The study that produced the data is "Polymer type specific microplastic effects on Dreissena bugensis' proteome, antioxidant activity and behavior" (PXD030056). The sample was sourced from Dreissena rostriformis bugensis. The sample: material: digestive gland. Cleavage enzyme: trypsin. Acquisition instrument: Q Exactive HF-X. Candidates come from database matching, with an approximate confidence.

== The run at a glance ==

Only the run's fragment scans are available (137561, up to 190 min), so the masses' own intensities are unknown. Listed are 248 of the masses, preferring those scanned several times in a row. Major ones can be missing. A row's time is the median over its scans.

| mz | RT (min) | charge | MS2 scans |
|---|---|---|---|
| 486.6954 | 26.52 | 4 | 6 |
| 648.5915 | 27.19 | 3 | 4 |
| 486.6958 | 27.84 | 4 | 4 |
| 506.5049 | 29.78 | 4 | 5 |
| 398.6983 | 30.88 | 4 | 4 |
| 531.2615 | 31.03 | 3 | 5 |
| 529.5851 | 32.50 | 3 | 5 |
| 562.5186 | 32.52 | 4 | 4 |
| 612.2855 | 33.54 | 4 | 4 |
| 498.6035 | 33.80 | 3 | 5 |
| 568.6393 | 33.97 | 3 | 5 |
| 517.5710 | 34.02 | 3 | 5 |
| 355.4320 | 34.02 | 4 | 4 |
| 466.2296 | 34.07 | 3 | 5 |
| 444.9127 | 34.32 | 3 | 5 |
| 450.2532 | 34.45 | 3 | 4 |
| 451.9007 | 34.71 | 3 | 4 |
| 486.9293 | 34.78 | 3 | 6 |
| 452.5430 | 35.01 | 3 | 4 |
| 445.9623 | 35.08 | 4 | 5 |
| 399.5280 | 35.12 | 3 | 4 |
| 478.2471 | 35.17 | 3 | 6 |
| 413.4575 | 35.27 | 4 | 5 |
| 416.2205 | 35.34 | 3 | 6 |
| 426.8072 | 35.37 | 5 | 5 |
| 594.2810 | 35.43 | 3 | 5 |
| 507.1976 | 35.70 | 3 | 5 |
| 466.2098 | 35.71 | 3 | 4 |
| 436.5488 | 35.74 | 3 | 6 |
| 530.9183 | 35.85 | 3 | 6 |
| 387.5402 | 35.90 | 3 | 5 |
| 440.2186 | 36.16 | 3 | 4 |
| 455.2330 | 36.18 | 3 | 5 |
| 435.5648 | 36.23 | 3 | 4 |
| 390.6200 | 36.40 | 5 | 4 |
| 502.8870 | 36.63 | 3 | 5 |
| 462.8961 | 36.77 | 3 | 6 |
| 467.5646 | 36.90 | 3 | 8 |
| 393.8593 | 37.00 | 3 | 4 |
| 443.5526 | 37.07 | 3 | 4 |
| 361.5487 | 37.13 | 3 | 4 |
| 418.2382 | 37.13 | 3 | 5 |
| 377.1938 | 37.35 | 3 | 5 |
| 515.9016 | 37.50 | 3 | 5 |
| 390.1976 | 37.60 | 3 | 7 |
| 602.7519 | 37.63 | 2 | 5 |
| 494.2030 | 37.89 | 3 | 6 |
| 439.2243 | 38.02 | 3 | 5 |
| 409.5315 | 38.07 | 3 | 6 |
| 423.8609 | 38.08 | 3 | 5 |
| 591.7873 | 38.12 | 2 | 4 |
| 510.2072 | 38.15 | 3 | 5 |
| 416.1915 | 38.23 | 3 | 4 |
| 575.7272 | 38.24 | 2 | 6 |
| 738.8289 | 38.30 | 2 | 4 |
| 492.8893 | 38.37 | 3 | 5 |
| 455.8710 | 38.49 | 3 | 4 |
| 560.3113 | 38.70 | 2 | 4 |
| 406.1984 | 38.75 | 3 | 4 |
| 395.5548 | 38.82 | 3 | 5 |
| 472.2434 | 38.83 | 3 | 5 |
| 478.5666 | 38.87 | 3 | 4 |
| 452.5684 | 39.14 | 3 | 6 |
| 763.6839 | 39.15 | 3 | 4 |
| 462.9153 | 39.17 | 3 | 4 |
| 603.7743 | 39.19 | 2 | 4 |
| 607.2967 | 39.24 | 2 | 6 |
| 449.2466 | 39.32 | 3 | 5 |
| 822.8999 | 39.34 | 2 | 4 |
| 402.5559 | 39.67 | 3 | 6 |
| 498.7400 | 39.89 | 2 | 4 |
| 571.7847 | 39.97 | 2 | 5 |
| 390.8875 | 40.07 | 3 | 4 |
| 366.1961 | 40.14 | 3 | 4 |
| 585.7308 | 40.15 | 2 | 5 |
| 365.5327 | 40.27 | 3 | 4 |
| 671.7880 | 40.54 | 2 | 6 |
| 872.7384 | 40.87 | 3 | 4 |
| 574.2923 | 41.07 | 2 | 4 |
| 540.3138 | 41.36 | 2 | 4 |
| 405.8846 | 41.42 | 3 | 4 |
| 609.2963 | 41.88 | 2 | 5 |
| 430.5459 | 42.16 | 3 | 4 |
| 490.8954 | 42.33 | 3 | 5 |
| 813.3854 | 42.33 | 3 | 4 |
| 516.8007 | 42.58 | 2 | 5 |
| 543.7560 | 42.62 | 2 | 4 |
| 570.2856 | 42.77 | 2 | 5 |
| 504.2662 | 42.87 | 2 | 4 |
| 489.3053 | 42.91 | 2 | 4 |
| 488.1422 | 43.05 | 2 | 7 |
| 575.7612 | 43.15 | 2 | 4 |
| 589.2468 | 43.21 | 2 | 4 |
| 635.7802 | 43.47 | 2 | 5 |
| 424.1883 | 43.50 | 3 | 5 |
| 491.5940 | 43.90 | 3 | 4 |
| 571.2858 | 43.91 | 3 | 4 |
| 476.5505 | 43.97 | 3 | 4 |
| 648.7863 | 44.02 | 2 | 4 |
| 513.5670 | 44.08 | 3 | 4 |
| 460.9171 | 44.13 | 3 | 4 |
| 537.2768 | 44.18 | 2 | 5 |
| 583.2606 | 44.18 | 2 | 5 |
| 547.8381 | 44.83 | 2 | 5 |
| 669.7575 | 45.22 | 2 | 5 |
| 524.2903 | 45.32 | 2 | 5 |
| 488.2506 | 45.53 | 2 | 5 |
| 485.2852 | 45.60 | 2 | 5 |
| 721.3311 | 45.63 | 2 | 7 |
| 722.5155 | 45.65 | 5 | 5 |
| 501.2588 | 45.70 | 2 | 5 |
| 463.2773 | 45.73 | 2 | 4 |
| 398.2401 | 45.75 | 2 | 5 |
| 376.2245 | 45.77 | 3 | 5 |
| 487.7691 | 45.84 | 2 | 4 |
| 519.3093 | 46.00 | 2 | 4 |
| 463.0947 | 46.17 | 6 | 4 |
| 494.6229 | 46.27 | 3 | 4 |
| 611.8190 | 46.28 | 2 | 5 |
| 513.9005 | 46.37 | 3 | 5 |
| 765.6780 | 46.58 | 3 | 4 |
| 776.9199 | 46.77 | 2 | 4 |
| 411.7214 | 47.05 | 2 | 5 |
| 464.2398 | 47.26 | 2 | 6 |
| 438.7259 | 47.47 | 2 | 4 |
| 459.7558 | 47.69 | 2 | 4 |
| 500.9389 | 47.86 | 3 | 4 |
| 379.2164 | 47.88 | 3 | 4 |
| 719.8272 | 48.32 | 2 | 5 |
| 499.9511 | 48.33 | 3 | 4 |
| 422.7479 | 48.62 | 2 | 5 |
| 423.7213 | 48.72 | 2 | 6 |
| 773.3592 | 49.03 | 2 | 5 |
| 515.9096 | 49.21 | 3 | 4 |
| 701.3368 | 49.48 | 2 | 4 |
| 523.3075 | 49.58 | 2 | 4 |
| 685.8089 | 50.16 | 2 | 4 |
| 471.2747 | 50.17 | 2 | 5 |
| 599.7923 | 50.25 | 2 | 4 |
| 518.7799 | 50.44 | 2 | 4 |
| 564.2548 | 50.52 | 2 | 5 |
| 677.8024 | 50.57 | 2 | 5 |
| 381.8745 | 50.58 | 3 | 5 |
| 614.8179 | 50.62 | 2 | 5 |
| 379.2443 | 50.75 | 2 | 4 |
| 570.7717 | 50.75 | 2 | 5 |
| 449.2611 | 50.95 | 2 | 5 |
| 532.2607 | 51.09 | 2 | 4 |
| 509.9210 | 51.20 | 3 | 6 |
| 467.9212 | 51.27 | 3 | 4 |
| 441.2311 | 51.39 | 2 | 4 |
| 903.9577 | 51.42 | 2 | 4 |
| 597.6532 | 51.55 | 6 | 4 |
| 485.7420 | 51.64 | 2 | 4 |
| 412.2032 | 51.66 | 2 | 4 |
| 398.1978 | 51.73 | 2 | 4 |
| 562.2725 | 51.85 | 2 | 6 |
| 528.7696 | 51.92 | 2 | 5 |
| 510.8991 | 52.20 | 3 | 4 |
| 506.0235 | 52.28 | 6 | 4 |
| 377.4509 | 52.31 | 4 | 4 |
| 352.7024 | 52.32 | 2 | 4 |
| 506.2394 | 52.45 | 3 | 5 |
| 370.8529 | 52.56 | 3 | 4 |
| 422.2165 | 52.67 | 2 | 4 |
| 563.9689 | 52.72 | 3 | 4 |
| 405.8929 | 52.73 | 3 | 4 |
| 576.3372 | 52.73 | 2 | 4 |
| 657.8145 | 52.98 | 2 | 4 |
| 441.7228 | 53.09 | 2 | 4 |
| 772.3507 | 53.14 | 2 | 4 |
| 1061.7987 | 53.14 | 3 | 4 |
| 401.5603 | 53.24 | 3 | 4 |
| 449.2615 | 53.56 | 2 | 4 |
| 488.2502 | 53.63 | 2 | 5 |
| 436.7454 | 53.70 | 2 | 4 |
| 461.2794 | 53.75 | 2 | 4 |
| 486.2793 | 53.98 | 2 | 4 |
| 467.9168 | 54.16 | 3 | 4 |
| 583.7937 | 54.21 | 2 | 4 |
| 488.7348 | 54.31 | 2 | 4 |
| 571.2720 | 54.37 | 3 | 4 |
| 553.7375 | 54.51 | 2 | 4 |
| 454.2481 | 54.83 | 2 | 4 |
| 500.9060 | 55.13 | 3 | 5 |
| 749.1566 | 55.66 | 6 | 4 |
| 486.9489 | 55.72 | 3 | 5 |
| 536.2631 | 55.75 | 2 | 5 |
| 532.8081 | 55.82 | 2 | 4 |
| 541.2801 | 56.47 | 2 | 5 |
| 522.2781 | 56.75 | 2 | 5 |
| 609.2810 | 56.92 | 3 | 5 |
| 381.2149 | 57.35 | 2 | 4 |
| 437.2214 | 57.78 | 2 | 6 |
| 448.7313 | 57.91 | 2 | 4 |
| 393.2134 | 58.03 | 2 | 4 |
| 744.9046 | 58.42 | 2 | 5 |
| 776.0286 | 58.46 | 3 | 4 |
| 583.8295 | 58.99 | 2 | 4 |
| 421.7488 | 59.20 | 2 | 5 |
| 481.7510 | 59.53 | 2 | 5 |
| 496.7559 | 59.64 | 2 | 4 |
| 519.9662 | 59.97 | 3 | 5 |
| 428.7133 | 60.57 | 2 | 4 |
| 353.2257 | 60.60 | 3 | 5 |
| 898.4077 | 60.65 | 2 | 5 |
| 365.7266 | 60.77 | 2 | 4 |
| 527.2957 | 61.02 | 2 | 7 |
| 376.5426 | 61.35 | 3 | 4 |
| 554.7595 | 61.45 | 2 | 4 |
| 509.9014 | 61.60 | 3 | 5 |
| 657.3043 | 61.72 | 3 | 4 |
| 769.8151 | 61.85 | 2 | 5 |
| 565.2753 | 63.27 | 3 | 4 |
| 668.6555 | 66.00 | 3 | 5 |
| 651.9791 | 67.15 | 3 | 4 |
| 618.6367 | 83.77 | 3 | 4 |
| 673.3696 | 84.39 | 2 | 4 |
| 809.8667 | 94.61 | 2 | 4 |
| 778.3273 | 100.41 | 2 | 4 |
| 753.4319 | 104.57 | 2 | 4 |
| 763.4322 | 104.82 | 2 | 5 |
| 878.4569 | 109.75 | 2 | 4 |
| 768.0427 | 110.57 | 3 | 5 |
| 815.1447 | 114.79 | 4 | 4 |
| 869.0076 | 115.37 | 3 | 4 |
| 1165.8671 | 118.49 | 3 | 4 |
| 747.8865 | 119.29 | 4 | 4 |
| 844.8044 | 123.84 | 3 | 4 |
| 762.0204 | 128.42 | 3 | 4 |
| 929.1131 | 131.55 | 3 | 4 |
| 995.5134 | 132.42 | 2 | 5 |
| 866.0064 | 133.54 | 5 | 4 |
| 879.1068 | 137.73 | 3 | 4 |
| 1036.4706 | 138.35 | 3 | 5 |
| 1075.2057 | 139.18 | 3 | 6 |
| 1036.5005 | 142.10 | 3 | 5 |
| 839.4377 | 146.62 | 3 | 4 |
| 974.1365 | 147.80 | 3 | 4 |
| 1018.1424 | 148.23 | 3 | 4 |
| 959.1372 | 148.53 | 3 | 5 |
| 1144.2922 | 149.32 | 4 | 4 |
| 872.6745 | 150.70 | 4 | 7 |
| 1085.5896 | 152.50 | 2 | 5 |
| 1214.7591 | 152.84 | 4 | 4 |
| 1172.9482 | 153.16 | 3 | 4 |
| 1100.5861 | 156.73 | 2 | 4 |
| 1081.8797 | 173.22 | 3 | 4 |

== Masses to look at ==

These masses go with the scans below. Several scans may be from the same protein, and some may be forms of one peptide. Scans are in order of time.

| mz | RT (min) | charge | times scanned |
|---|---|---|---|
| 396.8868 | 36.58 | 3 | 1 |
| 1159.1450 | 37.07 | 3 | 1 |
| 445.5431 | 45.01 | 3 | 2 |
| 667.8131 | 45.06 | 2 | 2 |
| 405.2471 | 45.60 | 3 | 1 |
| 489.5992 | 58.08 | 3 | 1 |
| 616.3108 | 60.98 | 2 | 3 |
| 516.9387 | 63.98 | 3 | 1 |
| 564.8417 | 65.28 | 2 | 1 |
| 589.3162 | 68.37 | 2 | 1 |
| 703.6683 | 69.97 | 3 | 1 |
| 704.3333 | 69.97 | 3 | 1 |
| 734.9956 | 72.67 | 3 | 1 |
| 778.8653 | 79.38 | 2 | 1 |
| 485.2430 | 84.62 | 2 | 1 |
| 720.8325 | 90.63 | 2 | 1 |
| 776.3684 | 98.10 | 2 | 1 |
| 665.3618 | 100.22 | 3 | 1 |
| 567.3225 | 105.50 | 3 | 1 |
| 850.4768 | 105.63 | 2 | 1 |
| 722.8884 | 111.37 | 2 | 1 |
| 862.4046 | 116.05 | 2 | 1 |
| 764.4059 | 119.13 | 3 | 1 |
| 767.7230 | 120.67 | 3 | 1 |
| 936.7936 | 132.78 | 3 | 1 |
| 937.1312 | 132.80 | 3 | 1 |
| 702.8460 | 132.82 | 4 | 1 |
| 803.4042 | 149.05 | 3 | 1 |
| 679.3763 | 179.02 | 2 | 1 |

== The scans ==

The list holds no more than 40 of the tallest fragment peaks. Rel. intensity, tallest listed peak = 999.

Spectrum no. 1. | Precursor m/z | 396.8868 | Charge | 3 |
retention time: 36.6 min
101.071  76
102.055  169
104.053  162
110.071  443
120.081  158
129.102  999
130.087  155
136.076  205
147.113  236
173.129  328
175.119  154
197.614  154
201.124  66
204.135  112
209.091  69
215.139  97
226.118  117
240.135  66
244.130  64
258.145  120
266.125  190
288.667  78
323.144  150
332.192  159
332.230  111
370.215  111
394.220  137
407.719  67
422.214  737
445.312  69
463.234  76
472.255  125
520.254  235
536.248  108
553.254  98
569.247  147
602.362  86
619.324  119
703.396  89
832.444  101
Possible identities:
#1 DKIEEEIKGK, 99%
What each peak is: {"E immonium": 102.055, "y(1)-H2O+": 129.102, "y(1)-NH3+": 130.087, "y(1)+": 147.113, "y(2)+": 204.135, "b(2)-H2O+": 226.118, "b(2)+": 244.130, "y(3)+": 332.230, "y(7)-H2O++": 407.719, "y(4)+": 445.312, "y(6)+": 703.396, "y(7)+": 832.444}

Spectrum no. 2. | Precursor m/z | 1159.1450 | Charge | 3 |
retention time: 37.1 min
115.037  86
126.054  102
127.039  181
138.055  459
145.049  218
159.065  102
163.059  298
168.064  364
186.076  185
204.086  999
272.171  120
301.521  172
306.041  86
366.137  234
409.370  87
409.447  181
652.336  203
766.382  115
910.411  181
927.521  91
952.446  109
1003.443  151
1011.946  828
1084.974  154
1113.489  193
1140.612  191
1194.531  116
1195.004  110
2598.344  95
Possible identities: no reliable match

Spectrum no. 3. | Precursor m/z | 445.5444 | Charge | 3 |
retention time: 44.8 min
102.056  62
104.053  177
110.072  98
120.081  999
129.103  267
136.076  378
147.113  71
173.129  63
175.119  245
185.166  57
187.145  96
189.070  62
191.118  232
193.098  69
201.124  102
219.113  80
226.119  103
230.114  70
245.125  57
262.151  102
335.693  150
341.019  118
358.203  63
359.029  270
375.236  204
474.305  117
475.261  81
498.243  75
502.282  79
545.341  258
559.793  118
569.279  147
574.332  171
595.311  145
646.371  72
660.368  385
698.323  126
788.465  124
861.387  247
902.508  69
Possible identities:
#1 MGATIYEAGHER, 99%
What each peak is: {"E immonium": 102.056, "M immonium": 104.053, "H immonium": 110.072, "Y immonium": 136.076, "y(1)+": 175.119, "b(2)+": 189.070, "int(GAT)": 230.114, "y(4)+": 498.243, "y(5)+": 569.279, "y(6)+": 698.323, "y(7)+": 861.387}
Probably co-isolated: FADTNKDAVISR (3+, m/z 446.23): b(2)+ 219.113, y(2)+ 262.151, y(3)+ 375.236, y(4)+ 474.305, y(5)+ 545.341, y(6)+ 660.368, y(7)+ 788.465, y(8)+ 902.508

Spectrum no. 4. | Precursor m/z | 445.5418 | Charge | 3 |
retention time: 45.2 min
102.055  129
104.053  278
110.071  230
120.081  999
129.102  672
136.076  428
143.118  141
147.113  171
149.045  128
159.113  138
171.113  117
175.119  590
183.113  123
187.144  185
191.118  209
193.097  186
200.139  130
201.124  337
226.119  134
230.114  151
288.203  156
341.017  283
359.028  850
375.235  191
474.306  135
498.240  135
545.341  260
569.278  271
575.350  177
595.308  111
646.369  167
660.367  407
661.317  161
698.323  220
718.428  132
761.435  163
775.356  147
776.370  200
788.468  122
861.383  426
Same precursor as scan 3 and at about the same time. Shared peaks include scan 3's y(1)+, y(4)+, y(5)+, y(6)+ and y(7)+.
Possible identities:
#1 MGATIYEAGHER, 90%
What each peak is: {"E immonium": 102.055, "M immonium": 104.053, "H immonium": 110.071, "Y immonium": 136.076, "y(1)+": 175.119, "int(GAT)": 230.114, "y(4)+": 498.240, "y(5)+": 569.278, "y(6)+": 698.323, "y(7)+": 861.383}
Probably co-isolated: FADTNKDAVISR (3+, m/z 446.23): y(3)+ 375.235, y(4)+ 474.306, y(5)+ 545.341, y(6)+ 660.367

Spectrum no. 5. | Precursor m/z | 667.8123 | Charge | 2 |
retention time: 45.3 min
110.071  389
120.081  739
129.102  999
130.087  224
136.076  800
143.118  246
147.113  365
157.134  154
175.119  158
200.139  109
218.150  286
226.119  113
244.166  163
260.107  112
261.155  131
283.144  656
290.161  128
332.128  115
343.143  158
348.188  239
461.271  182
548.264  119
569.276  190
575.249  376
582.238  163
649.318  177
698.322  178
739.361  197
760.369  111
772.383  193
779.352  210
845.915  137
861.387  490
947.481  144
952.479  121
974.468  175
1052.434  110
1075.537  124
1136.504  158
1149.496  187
The same neutral mass as scan 3, at another charge and at about the same time. Shared peaks include scan 3's y(1)+, y(5)+, y(6)+ and y(7)+.
Possible identities:
#1 MGATIYEAGHER, 99%
What each peak is: {"H immonium": 110.071, "Y immonium": 136.076, "y(1)+": 175.119, "b(3)+": 260.107, "b(4)-H2O+": 343.143, "y(5)+": 569.276, "y(6)+": 698.322, "y(7)+": 861.387, "y(8)+": 974.468}
Probably co-isolated: GIHGEHSDSEGGVYDISNK (3+, m/z 667.63): y(1)+ 147.113, y(2)+ 261.155, y(3)+ 348.188, y(4)+ 461.271, y(6)+ 739.361, y(9)+ 952.479

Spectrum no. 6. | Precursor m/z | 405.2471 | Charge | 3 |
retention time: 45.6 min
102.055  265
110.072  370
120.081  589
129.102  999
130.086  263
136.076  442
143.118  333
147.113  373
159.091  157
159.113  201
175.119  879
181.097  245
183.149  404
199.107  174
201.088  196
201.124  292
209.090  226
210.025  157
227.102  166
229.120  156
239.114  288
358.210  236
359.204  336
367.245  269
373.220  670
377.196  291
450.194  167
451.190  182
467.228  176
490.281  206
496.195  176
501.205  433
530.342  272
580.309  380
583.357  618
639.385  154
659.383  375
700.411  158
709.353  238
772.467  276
Possible identities:
#1 KAELLENLKR, 90%
What each peak is: {"E immonium": 102.055, "y(1)+": 175.119, "y(4)+": 530.342, "y(5)+": 659.383, "y(6)+": 772.467}

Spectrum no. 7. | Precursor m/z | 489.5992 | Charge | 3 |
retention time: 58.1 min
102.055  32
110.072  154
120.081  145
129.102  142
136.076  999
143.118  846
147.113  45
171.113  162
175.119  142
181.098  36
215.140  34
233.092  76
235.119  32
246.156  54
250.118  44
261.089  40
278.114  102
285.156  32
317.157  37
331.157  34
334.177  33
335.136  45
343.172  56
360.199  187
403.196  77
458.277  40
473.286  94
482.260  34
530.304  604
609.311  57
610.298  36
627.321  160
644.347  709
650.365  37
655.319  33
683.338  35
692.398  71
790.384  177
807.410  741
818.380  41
Possible identities:
#1 HPTSTHLPLSFTK selected as M+1, 60%
#2 something unlisted, 40%
What each peak is: {"H immonium": 110.072, "F immonium": 120.081, "y(1)-H2O+": 129.102, "y(1)+": 147.113, "b(2)+": 235.119, "b(6)++": 331.157, "y(4)+": 482.260, "y(6)+": 692.398}

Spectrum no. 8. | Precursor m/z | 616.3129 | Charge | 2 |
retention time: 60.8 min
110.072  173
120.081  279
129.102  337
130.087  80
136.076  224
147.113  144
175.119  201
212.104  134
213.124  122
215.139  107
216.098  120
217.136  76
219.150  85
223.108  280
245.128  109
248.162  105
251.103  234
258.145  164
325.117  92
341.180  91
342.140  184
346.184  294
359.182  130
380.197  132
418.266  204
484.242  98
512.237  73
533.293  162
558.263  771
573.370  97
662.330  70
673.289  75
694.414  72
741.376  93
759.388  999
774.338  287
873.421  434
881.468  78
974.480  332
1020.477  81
Possible identities:
#1 SGITNPEDGLTK, 99%
What each peak is: {"y(1)-H2O+": 129.102, "y(1)-NH3+": 130.087, "y(1)+": 147.113, "y(2)+": 248.162, "b(3)+": 258.145, "b(4)-H2O+": 341.180, "y(7)++": 380.197, "y(4)+": 418.266, "int(PEDGL)": 512.237, "y(5)+": 533.293, "y(6)+": 662.330, "y(7)-H2O+": 741.376, "y(7)+": 759.388, "y(9)+": 974.480}

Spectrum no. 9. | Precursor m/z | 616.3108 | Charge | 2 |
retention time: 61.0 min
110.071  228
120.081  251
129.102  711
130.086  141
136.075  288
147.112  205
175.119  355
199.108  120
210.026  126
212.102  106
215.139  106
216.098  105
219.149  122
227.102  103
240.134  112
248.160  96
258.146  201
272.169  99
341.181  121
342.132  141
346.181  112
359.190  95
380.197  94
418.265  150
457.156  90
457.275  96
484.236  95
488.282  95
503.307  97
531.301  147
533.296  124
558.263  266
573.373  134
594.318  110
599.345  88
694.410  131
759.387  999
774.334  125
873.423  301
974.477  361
The same precursor as scan 8 and at about the same time. The peaks in common include scan 8's b(3)+, y(1)+, y(2)+, y(4)+, y(5)+, y(7)+, y(7)++ and y(9)+.
Possible identities:
#1 SGITNPEDGLTK, 99%
What each peak is: {"y(1)-H2O+": 129.102, "y(1)-NH3+": 130.086, "y(1)+": 147.112, "int(PE-CO)": 199.108, "int(NP)": 212.102, "int(IT)": 215.139, "int(TN)": 216.098, "int(PE)": 227.102, "b(3)-H2O+": 240.134, "y(2)+": 248.160, "b(3)+": 258.146, "b(4)-H2O+": 341.181, "int(PED)": 342.132, "b(4)+": 359.190, "y(7)++": 380.197, "y(4)+": 418.265, "y(5)+": 533.296, "y(7)+": 759.387, "y(8)+": 873.423, "y(9)+": 974.477}

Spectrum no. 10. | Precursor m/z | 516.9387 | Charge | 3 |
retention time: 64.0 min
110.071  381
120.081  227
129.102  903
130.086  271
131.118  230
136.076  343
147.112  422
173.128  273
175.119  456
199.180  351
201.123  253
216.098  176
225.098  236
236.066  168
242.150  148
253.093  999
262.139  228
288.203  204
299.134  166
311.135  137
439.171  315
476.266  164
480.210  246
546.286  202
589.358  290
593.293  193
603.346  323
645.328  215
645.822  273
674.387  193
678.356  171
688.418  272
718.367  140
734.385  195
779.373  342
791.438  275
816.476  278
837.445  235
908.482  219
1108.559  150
Possible identities:
#1 LQQAAEAYKELER, 99%
What each peak is: {"Y immonium": 136.076, "y(1)+": 175.119, "b(2)+": 242.150, "y(4)+": 546.286, "y(11)-H2O++": 645.328, "y(11)-NH3++": 645.822, "y(5)+": 674.387, "y(12)++": 718.367, "y(6)+": 837.445, "y(7)+": 908.482, "y(9)+": 1108.559}

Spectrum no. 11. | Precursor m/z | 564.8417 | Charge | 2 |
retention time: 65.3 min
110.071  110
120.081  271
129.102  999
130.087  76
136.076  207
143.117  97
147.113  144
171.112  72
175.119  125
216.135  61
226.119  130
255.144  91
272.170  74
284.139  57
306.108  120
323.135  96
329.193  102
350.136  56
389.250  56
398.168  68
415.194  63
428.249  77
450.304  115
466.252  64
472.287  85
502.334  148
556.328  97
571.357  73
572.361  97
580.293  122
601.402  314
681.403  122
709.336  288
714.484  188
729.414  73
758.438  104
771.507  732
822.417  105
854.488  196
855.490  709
Possible identities:
#1 DNKGIVLITR, 99%
What each peak is: {"y(1)+": 175.119, "y(3)+": 389.250, "b(4)-NH3+": 398.168, "b(4)+": 415.194, "y(8)++": 450.304, "y(4)+": 502.334, "precursor-NH3++": 556.328, "y(5)+": 601.402, "y(6)+": 714.484, "y(7)+": 771.507}

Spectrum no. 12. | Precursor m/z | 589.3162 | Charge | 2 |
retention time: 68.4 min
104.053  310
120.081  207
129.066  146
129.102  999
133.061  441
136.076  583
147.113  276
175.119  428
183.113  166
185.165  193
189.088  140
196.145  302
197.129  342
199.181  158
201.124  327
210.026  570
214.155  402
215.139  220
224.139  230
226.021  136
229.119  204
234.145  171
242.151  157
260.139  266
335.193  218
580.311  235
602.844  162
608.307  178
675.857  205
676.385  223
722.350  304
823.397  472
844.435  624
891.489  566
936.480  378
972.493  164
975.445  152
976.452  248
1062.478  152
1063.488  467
Possible identities:
#1 QLLTNC(cam)LTSK, 99%
What each peak is: {"y(1)-H2O+": 129.102, "y(1)+": 147.113, "a(2)+": 214.155, "b(2)-H2O+": 224.139, "y(2)+": 234.145, "b(2)+": 242.151, "y(3)+": 335.193, "precursor-H2O++": 580.311, "y(5)+": 608.307, "y(6)+": 722.350, "y(7)+": 823.397, "y(8)+": 936.480}

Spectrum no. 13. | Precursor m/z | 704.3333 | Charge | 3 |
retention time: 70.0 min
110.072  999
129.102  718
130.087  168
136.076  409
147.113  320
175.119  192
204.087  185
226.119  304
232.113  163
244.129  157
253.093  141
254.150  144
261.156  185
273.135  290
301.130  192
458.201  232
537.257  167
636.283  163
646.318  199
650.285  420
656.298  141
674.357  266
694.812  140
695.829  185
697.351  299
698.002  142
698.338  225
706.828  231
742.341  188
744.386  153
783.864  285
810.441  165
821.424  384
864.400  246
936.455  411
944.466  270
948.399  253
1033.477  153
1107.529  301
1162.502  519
Possible identities:
#1 EGRDPTYEVDHLATYTNK selected as M+2, 99%
What each peak is: {"H immonium": 110.072, "y(1)-H2O+": 129.102, "y(1)-NH3+": 130.087, "Y immonium": 136.076, "y(1)+": 147.113, "y(2)-NH3+": 244.129, "int(DH)": 253.093, "y(2)+": 261.156, "b(4)+": 458.201, "b(11)++": 650.285, "b(6)+": 656.298, "y(6)+": 697.351, "precursor-NH3+++": 698.002, "precursor-NH3+++ 13C": 698.338, "b(12)++": 706.828, "b(13)++": 742.341, "b(14)-H2O++": 783.864, "y(7)+": 810.441, "b(8)+": 948.399, "b(10)+": 1162.502}

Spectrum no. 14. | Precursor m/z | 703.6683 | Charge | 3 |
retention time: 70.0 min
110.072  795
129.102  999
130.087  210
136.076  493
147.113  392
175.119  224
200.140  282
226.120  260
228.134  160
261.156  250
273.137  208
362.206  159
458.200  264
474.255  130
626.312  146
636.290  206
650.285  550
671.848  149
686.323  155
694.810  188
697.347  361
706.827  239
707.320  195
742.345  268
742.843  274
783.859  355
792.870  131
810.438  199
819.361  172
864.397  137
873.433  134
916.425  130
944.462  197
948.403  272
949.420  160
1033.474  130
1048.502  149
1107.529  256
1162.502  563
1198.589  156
Possible identities:
#1 EGRDPTYEVDHLATYTNK, 99%
What each peak is: {"H immonium": 110.072, "y(1)-H2O+": 129.102, "y(1)-NH3+": 130.087, "Y immonium": 136.076, "y(1)+": 147.113, "y(2)+": 261.156, "y(3)+": 362.206, "b(4)+": 458.200, "y(8)++": 474.255, "y(5)+": 626.312, "b(11)++": 650.285, "y(6)+": 697.347, "b(12)++": 706.827, "b(13)++": 742.345, "b(13)++ 13C": 742.843, "b(14)-H2O++": 783.859, "b(14)++": 792.870, "y(7)+": 810.438, "b(7)+": 819.361, "b(8)+": 948.403, "b(10)+": 1162.502}

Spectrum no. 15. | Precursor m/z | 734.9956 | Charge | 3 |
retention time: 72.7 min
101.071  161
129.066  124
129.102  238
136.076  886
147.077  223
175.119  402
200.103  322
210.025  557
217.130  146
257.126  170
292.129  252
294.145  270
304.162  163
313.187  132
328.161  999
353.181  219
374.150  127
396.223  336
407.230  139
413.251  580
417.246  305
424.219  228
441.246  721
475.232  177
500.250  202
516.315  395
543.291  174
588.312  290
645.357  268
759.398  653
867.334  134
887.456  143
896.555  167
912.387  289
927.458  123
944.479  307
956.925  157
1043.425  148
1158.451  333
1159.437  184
Possible identities: unknown

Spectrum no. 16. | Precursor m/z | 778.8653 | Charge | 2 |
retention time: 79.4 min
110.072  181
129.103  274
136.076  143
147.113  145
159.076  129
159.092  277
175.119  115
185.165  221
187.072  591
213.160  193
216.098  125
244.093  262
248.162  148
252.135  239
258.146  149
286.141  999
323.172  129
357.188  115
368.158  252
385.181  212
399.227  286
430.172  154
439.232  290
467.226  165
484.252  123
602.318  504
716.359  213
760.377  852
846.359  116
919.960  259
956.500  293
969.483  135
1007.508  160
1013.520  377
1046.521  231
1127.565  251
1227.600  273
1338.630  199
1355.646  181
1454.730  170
Possible identities:
#1 NEWNGPVPNYNPR, 99%
What each peak is: {"Y immonium": 136.076, "W immonium": 159.092, "y(1)+": 175.119, "a(2)+": 216.098, "b(2)+": 244.093, "b(3)+": 430.172, "y(6)+": 760.377, "y(8)+": 956.500, "y(9)+": 1013.520, "y(10)+": 1127.565}

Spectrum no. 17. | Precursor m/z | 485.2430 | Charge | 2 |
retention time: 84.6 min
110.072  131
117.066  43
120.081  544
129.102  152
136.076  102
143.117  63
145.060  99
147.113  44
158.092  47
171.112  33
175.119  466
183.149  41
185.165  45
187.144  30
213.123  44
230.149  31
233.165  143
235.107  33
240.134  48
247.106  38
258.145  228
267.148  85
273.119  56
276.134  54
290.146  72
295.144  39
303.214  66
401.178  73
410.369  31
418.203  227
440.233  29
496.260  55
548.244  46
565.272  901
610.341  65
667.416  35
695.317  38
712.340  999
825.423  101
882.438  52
Possible identities:
#1 SGLFFQDR, 99%
What each peak is: {"a(2)+": 117.066, "F immonium": 120.081, "int(GL-CO)": 143.117, "b(2)+": 145.060, "y(1)-NH3+": 158.092, "int(GL)": 171.112, "y(1)+": 175.119, "a(3)+": 230.149, "b(3)-H2O+": 240.134, "b(3)+": 258.145, "int(FF-CO)": 267.148, "y(2)-NH3+": 273.119, "int(FQ)": 276.134, "y(2)+": 290.146, "int(FF)": 295.144, "y(3)-NH3+": 401.178, "y(3)+": 418.203, "y(4)-NH3+": 548.244, "y(4)+": 565.272, "y(5)-NH3+": 695.317, "y(5)+": 712.340, "y(6)+": 825.423, "y(7)+": 882.438}

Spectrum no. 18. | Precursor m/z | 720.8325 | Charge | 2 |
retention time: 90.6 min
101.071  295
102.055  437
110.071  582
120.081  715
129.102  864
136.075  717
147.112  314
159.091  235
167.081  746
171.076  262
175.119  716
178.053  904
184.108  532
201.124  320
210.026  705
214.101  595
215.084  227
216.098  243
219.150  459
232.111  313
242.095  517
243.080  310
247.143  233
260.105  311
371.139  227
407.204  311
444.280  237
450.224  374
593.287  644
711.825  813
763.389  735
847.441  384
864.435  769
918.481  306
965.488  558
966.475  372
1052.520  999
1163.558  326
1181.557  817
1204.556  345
Possible identities:
#1 QMESTTGIWTMR, 99%
What each peak is: {"a(1)+": 101.071, "E immonium": 102.055, "W immonium": 159.091, "y(1)+": 175.119, "a(2)+": 232.111, "b(2)-H2O+": 242.095, "b(2)-NH3+": 243.080, "b(2)+": 260.105, "b(3)-H2O+": 371.139, "y(3)+": 407.204, "y(4)+": 593.287, "precursor-H2O++": 711.825, "y(6)+": 763.389, "y(7)+": 864.435, "y(8)+": 965.488, "y(9)+": 1052.520, "y(10)-H2O+": 1163.558, "y(10)+": 1181.557}

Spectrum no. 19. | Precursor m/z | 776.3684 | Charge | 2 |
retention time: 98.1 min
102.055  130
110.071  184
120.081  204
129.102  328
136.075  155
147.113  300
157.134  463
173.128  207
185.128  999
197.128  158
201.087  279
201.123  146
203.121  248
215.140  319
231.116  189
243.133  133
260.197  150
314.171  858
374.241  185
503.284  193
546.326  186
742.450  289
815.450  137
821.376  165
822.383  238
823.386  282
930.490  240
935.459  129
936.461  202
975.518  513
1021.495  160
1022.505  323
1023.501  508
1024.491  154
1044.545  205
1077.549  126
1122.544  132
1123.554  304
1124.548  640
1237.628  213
Possible identities:
#1 SGVDDFDAQINEIK selected as M+1, 90%
What each peak is: {"E immonium": 102.055, "F immonium": 120.081, "y(1)-H2O+": 129.102, "y(1)+": 147.113, "y(2)+": 260.197, "y(4)+": 503.284, "y(7)+": 815.450, "y(8)+": 930.490, "y(9)+": 1077.549}

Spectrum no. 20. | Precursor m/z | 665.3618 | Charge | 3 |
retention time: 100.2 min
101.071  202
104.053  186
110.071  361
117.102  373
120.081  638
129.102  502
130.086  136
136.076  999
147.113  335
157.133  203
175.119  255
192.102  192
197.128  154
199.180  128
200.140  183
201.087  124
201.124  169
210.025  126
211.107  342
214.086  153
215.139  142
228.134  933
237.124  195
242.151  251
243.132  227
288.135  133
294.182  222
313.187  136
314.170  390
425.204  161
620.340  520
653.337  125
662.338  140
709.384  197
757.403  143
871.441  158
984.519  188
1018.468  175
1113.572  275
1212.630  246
Possible identities:
#1 VQLEALQVELNHPTQFK, 99%
What each peak is: {"Q immonium": 101.071, "H immonium": 110.071, "F immonium": 120.081, "y(1)-H2O+": 129.102, "y(1)-NH3+": 130.086, "y(1)+": 147.113, "a(2)+": 200.140, "int(EA)": 201.087, "b(2)-NH3+": 211.107, "int(LE-CO)": 215.139, "b(2)+": 228.134, "int(QL)": 242.151, "int(LE)": 243.132, "y(2)+": 294.182, "int(ALQ)": 313.187, "int(LEA)": 314.170, "y(5)+": 620.340, "y(11)-NH3++": 662.338, "y(6)+": 757.403, "y(7)+": 871.441, "y(8)+": 984.519, "y(9)+": 1113.572, "y(10)+": 1212.630}

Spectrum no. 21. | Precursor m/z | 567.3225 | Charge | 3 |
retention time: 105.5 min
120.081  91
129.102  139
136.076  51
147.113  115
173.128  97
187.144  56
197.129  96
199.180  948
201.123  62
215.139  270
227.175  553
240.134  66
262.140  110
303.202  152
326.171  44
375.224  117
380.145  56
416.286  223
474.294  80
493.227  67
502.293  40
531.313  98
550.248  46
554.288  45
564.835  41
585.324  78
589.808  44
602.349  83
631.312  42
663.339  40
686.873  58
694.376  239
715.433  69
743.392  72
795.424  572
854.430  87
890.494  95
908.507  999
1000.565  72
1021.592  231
Possible identities:
#1 ELTVEKGDILQVLDK, 99%
What each peak is: {"y(1)-H2O+": 129.102, "y(1)+": 147.113, "a(2)+": 215.139, "y(2)+": 262.140, "b(3)-H2O+": 326.171, "y(3)+": 375.224, "y(4)+": 474.294, "y(10)++": 564.835, "y(5)-NH3+": 585.324, "y(5)+": 602.349, "y(6)+": 715.433, "b(8)-H2O+": 854.430, "y(9)+": 1000.565}
Probably co-isolated: ILLTYDLGVK (2+, m/z 567.84): b(2)+ 227.175, y(3)+ 303.202, y(4)+ 416.286, y(5)+ 531.313, y(6)+ 694.376, y(7)+ 795.424, y(8)+ 908.507, y(9)+ 1021.592

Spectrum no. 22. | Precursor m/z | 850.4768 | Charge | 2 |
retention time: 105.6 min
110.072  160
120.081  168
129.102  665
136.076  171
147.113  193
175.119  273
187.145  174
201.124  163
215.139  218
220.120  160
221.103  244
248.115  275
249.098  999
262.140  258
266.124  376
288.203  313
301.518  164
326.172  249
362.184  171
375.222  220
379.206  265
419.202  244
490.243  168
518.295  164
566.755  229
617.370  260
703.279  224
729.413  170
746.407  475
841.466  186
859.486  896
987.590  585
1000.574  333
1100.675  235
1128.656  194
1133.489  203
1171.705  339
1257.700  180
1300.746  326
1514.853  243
Same neutral mass as scan 21, in a different charge state and at about the same time. Recurring here: that scan's y(1)+, y(2)+, y(3)+ and y(9)+.
Possible identities:
#1 ELTVEKGDILQVLDK, 99%
What each peak is: {"y(1)-H2O+": 129.102, "y(1)+": 147.113, "a(2)+": 215.139, "y(2)+": 262.140, "b(3)-H2O+": 326.172, "y(3)+": 375.222, "b(7)++": 379.206, "y(13)++": 729.413, "precursor-H2O++": 841.466, "y(9)+": 1000.574, "y(10)+": 1128.656, "y(11)+": 1257.700}
Probably co-isolated: QHLGASGPDTADVEALKLEVTELR (3+, m/z 850.45): y(1)+ 175.119, b(2)+ 266.124, y(2)+ 288.203, y(4)+ 518.295, y(6)+ 746.407, y(7)+ 859.486, y(10)+ 1171.705, y(11)+ 1300.746

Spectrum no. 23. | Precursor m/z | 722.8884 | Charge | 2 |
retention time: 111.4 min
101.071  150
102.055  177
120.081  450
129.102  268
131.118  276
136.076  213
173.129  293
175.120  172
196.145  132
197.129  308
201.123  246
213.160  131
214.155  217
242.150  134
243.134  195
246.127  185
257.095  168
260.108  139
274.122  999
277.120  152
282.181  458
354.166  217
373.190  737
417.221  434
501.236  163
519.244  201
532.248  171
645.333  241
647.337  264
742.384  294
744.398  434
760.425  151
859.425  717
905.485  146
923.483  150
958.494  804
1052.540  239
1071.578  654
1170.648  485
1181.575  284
Possible identities: unassigned
Seems to contain ions of: QLEFLEVQEEYIKDEQK (3+, m/z 723.36): b(2)+ 242.150, y(4)+ 519.244, y(5)+ 647.337, y(6)+ 760.425, y(7)+ 923.483, y(9)+ 1181.575

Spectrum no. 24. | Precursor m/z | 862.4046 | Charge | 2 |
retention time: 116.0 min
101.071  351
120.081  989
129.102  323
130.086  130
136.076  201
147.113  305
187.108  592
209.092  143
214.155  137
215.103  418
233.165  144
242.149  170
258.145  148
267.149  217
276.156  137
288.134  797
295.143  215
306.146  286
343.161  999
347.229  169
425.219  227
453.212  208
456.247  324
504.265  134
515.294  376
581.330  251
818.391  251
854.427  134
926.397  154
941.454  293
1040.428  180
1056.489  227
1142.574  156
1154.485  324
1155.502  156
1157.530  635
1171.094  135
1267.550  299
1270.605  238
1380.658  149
Possible identities:
#1 DVQLLNNC(cam)FDDIEK selected as M+1, 99%
What each peak is: {"Q immonium": 101.071, "F immonium": 120.081, "y(1)-H2O+": 129.102, "y(1)-NH3+": 130.086, "y(1)+": 147.113, "a(2)+": 187.108, "int(QL-CO)": 214.155, "b(2)+": 215.103, "int(QL)": 242.149, "y(2)-H2O+": 258.145, "y(2)+": 276.156, "b(3)+": 343.161, "b(4)+": 456.247, "y(4)+": 504.265, "y(7)+": 926.397, "y(8)+": 1040.428, "y(9)+": 1154.485, "y(10)+": 1267.550, "y(11)+": 1380.658}

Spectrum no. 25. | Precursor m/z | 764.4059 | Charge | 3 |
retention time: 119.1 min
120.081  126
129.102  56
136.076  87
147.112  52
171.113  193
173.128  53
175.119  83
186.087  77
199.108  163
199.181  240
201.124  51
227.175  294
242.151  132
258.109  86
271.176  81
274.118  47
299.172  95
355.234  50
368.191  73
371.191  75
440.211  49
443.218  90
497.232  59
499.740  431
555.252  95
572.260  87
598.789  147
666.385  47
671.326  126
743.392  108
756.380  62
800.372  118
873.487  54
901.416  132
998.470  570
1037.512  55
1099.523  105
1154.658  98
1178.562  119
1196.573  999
Possible identities:
#1 LLLQESIGGAIPTPTEVEHMR, 99%
What each peak is: {"int(IG)": 171.113, "int(SI-CO)": 173.128, "y(1)+": 175.119, "int(GGA)": 186.087, "int(PT)": 199.108, "a(2)+": 199.181, "int(SI)": 201.124, "b(2)+": 227.175, "int(LQ)": 242.151, "int(QE)": 258.109, "int(IGGA)": 299.172, "int(LLQ)": 355.234, "int(LQE)": 371.191, "y(3)+": 443.218, "y(8)++": 499.740, "y(4)+": 572.260, "y(10)++": 598.789, "b(6)-H2O+": 666.385, "y(5)+": 671.326, "y(6)+": 800.372, "y(7)+": 901.416, "y(8)+": 998.470, "y(9)+": 1099.523, "y(10)-H2O+": 1178.562, "y(10)+": 1196.573}

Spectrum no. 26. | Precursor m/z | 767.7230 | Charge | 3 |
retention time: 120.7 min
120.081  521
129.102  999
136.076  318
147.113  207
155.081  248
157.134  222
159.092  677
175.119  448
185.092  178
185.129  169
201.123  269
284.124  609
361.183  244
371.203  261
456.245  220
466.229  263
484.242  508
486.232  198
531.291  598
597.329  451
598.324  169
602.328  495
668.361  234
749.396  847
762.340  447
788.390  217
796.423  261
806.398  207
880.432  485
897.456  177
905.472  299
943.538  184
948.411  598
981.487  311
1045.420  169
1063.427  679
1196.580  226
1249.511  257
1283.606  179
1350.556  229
Possible identities:
#1 KDLYANTVLSGGTTMFAGIADR, 75%
#2 something unlisted, 25%
What each peak is: {"F immonium": 120.081, "Y immonium": 136.076, "y(1)+": 175.119, "y(3)+": 361.183, "y(5)+": 531.291, "y(6)+": 602.328, "y(7)+": 749.396, "b(7)-H2O+": 788.390, "b(7)+": 806.398, "y(8)+": 880.432, "b(8)+": 905.472, "y(9)+": 981.487, "y(12)+": 1196.580, "y(13)+": 1283.606}

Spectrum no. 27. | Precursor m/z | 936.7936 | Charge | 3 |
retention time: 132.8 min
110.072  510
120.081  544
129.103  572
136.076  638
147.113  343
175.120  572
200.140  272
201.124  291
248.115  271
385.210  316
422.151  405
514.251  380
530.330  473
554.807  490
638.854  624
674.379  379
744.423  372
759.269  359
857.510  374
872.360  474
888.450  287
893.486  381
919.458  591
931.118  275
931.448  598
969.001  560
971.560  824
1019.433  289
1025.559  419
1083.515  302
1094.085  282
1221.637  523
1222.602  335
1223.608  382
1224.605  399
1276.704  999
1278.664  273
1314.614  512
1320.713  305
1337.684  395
Possible identities:
#1 NSSSDMHIFQSINAPAHNIVDEILR, 99%
What each peak is: {"H immonium": 110.072, "F immonium": 120.081, "y(1)+": 175.120, "int(SI)": 201.124, "y(4)+": 530.330, "y(9)++": 554.807, "y(11)++": 638.854, "y(12)++": 674.379, "y(6)+": 744.423, "b(7)+": 759.269, "y(7)+": 857.510, "b(8)+": 872.360, "precursor-NH3+++": 931.118, "precursor-NH3+++ 13C": 931.448, "y(17)++": 969.001, "y(8)+": 971.560, "b(9)+": 1019.433, "y(18)++": 1025.559, "y(19)++": 1094.085, "y(11)+": 1276.704}

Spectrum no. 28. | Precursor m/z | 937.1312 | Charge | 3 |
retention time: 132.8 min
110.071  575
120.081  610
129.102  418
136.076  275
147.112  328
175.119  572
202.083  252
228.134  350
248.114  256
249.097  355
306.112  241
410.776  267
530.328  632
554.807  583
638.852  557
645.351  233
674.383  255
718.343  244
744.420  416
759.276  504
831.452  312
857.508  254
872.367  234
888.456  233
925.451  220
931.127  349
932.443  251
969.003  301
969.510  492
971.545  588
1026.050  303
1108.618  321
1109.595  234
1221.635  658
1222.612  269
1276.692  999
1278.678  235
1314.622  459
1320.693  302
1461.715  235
Possible identities:
#1 NSSSDMHIFQSINAPAHNIVDEILR selected as M+1, 85%
#2 NSSSDMHIFQ(deam)SINAPAHNIVDEILR, 10%
A deamidated peptide is hard to tell from a heavier isotope of the unmodified one.
What each peak is (top candidate): {"H immonium": 110.071, "F immonium": 120.081, "y(1)+": 175.119, "b(2)+": 202.083, "int(IN)": 228.134, "y(4)+": 530.328, "y(9)++": 554.807, "y(11)++": 638.852, "y(5)+": 645.351, "y(12)++": 674.383, "y(6)+": 744.420, "b(7)+": 759.276, "y(15)++": 831.452, "y(7)+": 857.508, "b(8)+": 872.367, "precursor-NH3+++": 931.127, "y(17)++": 969.003, "y(17)++ 13C": 969.510, "y(8)+": 971.545, "y(9)+": 1108.618, "y(11)+": 1276.692}

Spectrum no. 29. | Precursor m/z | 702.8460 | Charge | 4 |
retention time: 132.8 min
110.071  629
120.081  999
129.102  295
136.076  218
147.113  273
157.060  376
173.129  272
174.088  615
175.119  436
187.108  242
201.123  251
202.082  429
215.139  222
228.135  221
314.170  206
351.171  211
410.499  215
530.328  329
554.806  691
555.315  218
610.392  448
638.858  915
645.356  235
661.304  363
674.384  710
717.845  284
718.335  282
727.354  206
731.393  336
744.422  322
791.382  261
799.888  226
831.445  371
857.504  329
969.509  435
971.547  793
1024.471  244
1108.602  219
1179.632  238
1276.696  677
The same neutral mass as scan 27, at another charge and at about the same time. Recurring here: that scan's y(4)+, y(6)+, y(7)+, y(8)+, y(9)++, y(11)+, y(11)++ and y(12)++.
Possible identities:
#1 NSSSDMHIFQSINAPAHNIVDEILR, 99%
What each peak is: {"H immonium": 110.071, "F immonium": 120.081, "int(SI-CO)": 173.129, "a(2)+": 174.088, "y(1)+": 175.119, "int(SI)": 201.123, "b(2)+": 202.082, "int(IN)": 228.135, "y(4)+": 530.328, "y(9)++": 554.806, "y(11)++": 638.858, "y(5)+": 645.356, "y(12)++": 674.384, "y(13)++": 731.393, "y(6)+": 744.422, "y(15)++": 831.445, "y(7)+": 857.504, "y(8)+": 971.547, "b(19)-NH3++": 1024.471, "y(9)+": 1108.602, "y(10)+": 1179.632, "y(11)+": 1276.696}

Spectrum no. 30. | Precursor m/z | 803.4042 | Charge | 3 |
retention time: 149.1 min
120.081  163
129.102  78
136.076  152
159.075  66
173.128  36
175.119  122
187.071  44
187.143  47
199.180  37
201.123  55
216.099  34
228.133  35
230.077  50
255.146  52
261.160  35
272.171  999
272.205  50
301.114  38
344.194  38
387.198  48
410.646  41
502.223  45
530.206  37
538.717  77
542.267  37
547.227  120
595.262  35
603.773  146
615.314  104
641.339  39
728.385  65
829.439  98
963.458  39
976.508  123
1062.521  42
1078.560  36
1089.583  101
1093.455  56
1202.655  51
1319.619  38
Possible identities:
#1 NDNKETYNNLLLFTILDDPR, 99%
What each peak is: {"F immonium": 120.081, "Y immonium": 136.076, "y(1)+": 175.119, "int(NL)": 228.133, "b(2)+": 230.077, "y(2)-NH3+": 255.146, "int(LF)": 261.160, "y(2)+": 272.171, "y(3)+": 387.198, "y(4)+": 502.223, "b(9)-NH3++": 538.717, "b(9)++": 547.227, "b(10)-NH3++": 595.262, "b(10)++": 603.773, "y(5)+": 615.314, "y(6)+": 728.385, "y(7)+": 829.439, "y(8)+": 976.508, "y(9)+": 1089.583, "b(9)+": 1093.455, "b(11)+": 1319.619}

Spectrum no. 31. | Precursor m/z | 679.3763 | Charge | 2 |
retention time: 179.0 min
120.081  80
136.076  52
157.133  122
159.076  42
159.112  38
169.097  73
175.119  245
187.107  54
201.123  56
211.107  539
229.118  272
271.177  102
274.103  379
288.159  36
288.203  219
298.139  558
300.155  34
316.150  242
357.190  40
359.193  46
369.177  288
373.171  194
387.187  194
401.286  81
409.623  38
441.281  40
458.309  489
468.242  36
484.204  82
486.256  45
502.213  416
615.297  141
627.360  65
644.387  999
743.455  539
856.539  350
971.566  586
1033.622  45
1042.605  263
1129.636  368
Possible identities:
#1 (ac)-SVSADLVWGIIR, 99%
What each peak is: {"int(SA)": 159.076, "int(VS-CO)": 159.112, "int(VS-H2O)": 169.097, "y(1)+": 175.119, "int(VS)": 187.107, "a(2)+": 201.123, "b(2)-H2O+": 211.107, "b(2)+": 229.118, "y(2)-NH3+": 271.177, "int(SAD)": 274.103, "a(3)+": 288.159, "y(2)+": 288.203, "b(3)-H2O+": 298.139, "int(ADL)": 300.155, "b(3)+": 316.150, "int(WGI)": 357.190, "a(4)+": 359.193, "b(4)-H2O+": 369.177, "int(VSAD)": 373.171, "b(4)+": 387.187, "y(3)+": 401.286, "y(4)-NH3+": 441.281, "y(4)+": 458.309, "b(5)-H2O+": 484.204, "b(5)+": 502.213, "b(6)+": 615.297, "y(5)-NH3+": 627.360, "y(5)+": 644.387, "y(6)+": 743.455, "y(7)+": 856.539, "y(8)+": 971.566, "y(9)+": 1042.605, "y(10)+": 1129.636}

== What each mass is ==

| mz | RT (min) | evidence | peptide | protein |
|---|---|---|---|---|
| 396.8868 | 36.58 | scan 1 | DKIEEEIKGK | SMC hinge domain-containing protein (A0A9D4GPU6) |
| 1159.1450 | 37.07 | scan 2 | unassigned | - |
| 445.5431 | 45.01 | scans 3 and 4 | MGATIYEAGHER | SH3 domain-containing protein (A0A9D4HP23) |
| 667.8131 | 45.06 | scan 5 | MGATIYEAGHER | SH3 domain-containing protein (A0A9D4HP23) |
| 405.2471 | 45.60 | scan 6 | KAELLENLKR | SMC hinge domain-containing protein (A0A9D4GPU6) |
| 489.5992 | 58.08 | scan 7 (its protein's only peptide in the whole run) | HPTSTHLPLSFTK selected as M+1 (uncertain) | Uncharacterized protein (A0A9D4JH80), if the peptide is right (rests on one peptide) |
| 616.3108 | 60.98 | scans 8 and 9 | SGITNPEDGLTK | SH3 domain-containing protein (A0A9D4HP23) |
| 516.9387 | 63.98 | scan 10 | LQQAAEAYKELER | SH3 domain-containing protein (A0A9D4HP23) |
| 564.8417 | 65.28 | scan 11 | DNKGIVLITR | Large ribosomal subunit protein eL28 (A0A9D4J8T0) |
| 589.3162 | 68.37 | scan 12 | QLLTNC(cam)LTSK | SH3 domain-containing protein (A0A9D4HP23) |
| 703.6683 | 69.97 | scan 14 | EGRDPTYEVDHLATYTNK | SH3 domain-containing protein (A0A9D4HP23) |
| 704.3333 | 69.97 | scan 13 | EGRDPTYEVDHLATYTNK selected as M+2 | SH3 domain-containing protein (A0A9D4HP23) |
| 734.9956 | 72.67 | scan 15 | unassigned | - |
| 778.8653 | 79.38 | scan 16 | NEWNGPVPNYNPR | SH3 domain-containing protein (A0A9D4HP23) |
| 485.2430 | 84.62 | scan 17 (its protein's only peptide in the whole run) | SGLFFQDR | Uncharacterized protein (A0A9D4JH80) (rests on one peptide) |
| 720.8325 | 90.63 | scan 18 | QMESTTGIWTMR | SH3 domain-containing protein (A0A9D4HP23) |
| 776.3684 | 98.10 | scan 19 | SGVDDFDAQINEIK selected as M+1 | SMC hinge domain-containing protein (A0A9D4GPU6) |
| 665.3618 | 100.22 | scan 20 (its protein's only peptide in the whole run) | VQLEALQVELNHPTQFK | Nucleoporin p54 (A0A9D4BEK5) (rests on one peptide) |
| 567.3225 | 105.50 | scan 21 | ELTVEKGDILQVLDK | SH3 domain-containing protein (A0A9D4HP23) |
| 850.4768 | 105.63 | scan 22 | ELTVEKGDILQVLDK | SH3 domain-containing protein (A0A9D4HP23) |
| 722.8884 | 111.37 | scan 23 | unassigned | - |
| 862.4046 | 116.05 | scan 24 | DVQLLNNC(cam)FDDIEK selected as M+1 | SH3 domain-containing protein (A0A9D4HP23) |
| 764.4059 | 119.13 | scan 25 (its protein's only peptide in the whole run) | LLLQESIGGAIPTPTEVEHMR | cAMP-regulated phosphoprotein 19 (A0A9D4KBT2) (rests on one peptide) |
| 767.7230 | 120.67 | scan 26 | KDLYANTVLSGGTTMFAGIADR (uncertain) | - |
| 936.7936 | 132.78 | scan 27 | NSSSDMHIFQSINAPAHNIVDEILR | SH3 domain-containing protein (A0A9D4HP23) |
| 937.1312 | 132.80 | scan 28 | NSSSDMHIFQSINAPAHNIVDEILR selected as M+1 | SH3 domain-containing protein (A0A9D4HP23) |
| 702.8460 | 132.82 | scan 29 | NSSSDMHIFQSINAPAHNIVDEILR | SH3 domain-containing protein (A0A9D4HP23) |
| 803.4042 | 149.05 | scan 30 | NDNKETYNNLLLFTILDDPR | SH3 domain-containing protein (A0A9D4HP23) |
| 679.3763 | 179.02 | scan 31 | (ac)-SVSADLVWGIIR | Large ribosomal subunit protein eL28 (A0A9D4J8T0) |

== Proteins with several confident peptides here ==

- Scans 1, 6 and 19: 3 peptides of SMC hinge domain-containing protein (DPMN_121292, A0A9D4GPU6, Dreissena polymorpha). These scans cover residues 221-230, 464-473 and 846-859 of its 1217 residues.
- Scans 3, 4, 5, 8, 9, 10, 12, 13, 14, 16, 18, 21, 22, 24, 27, 28, 29 and 30: 11 peptides of SH3 domain-containing protein (DPMN_053680, A0A9D4HP23, Dreissena polymorpha). These scans cover residues 52-81, 84-95, 133-152, 155-179, 247-260, 265-277, 378-387, 404-416, 613-624 and 631-645 of its 684 residues.
- Scans 11 and 31: 2 peptides of Large ribosomal subunit protein eL28 (DPMN_154082, A0A9D4J8T0, Dreissena polymorpha). These scans cover residues 2-13 and 58-67 of its 137 residues.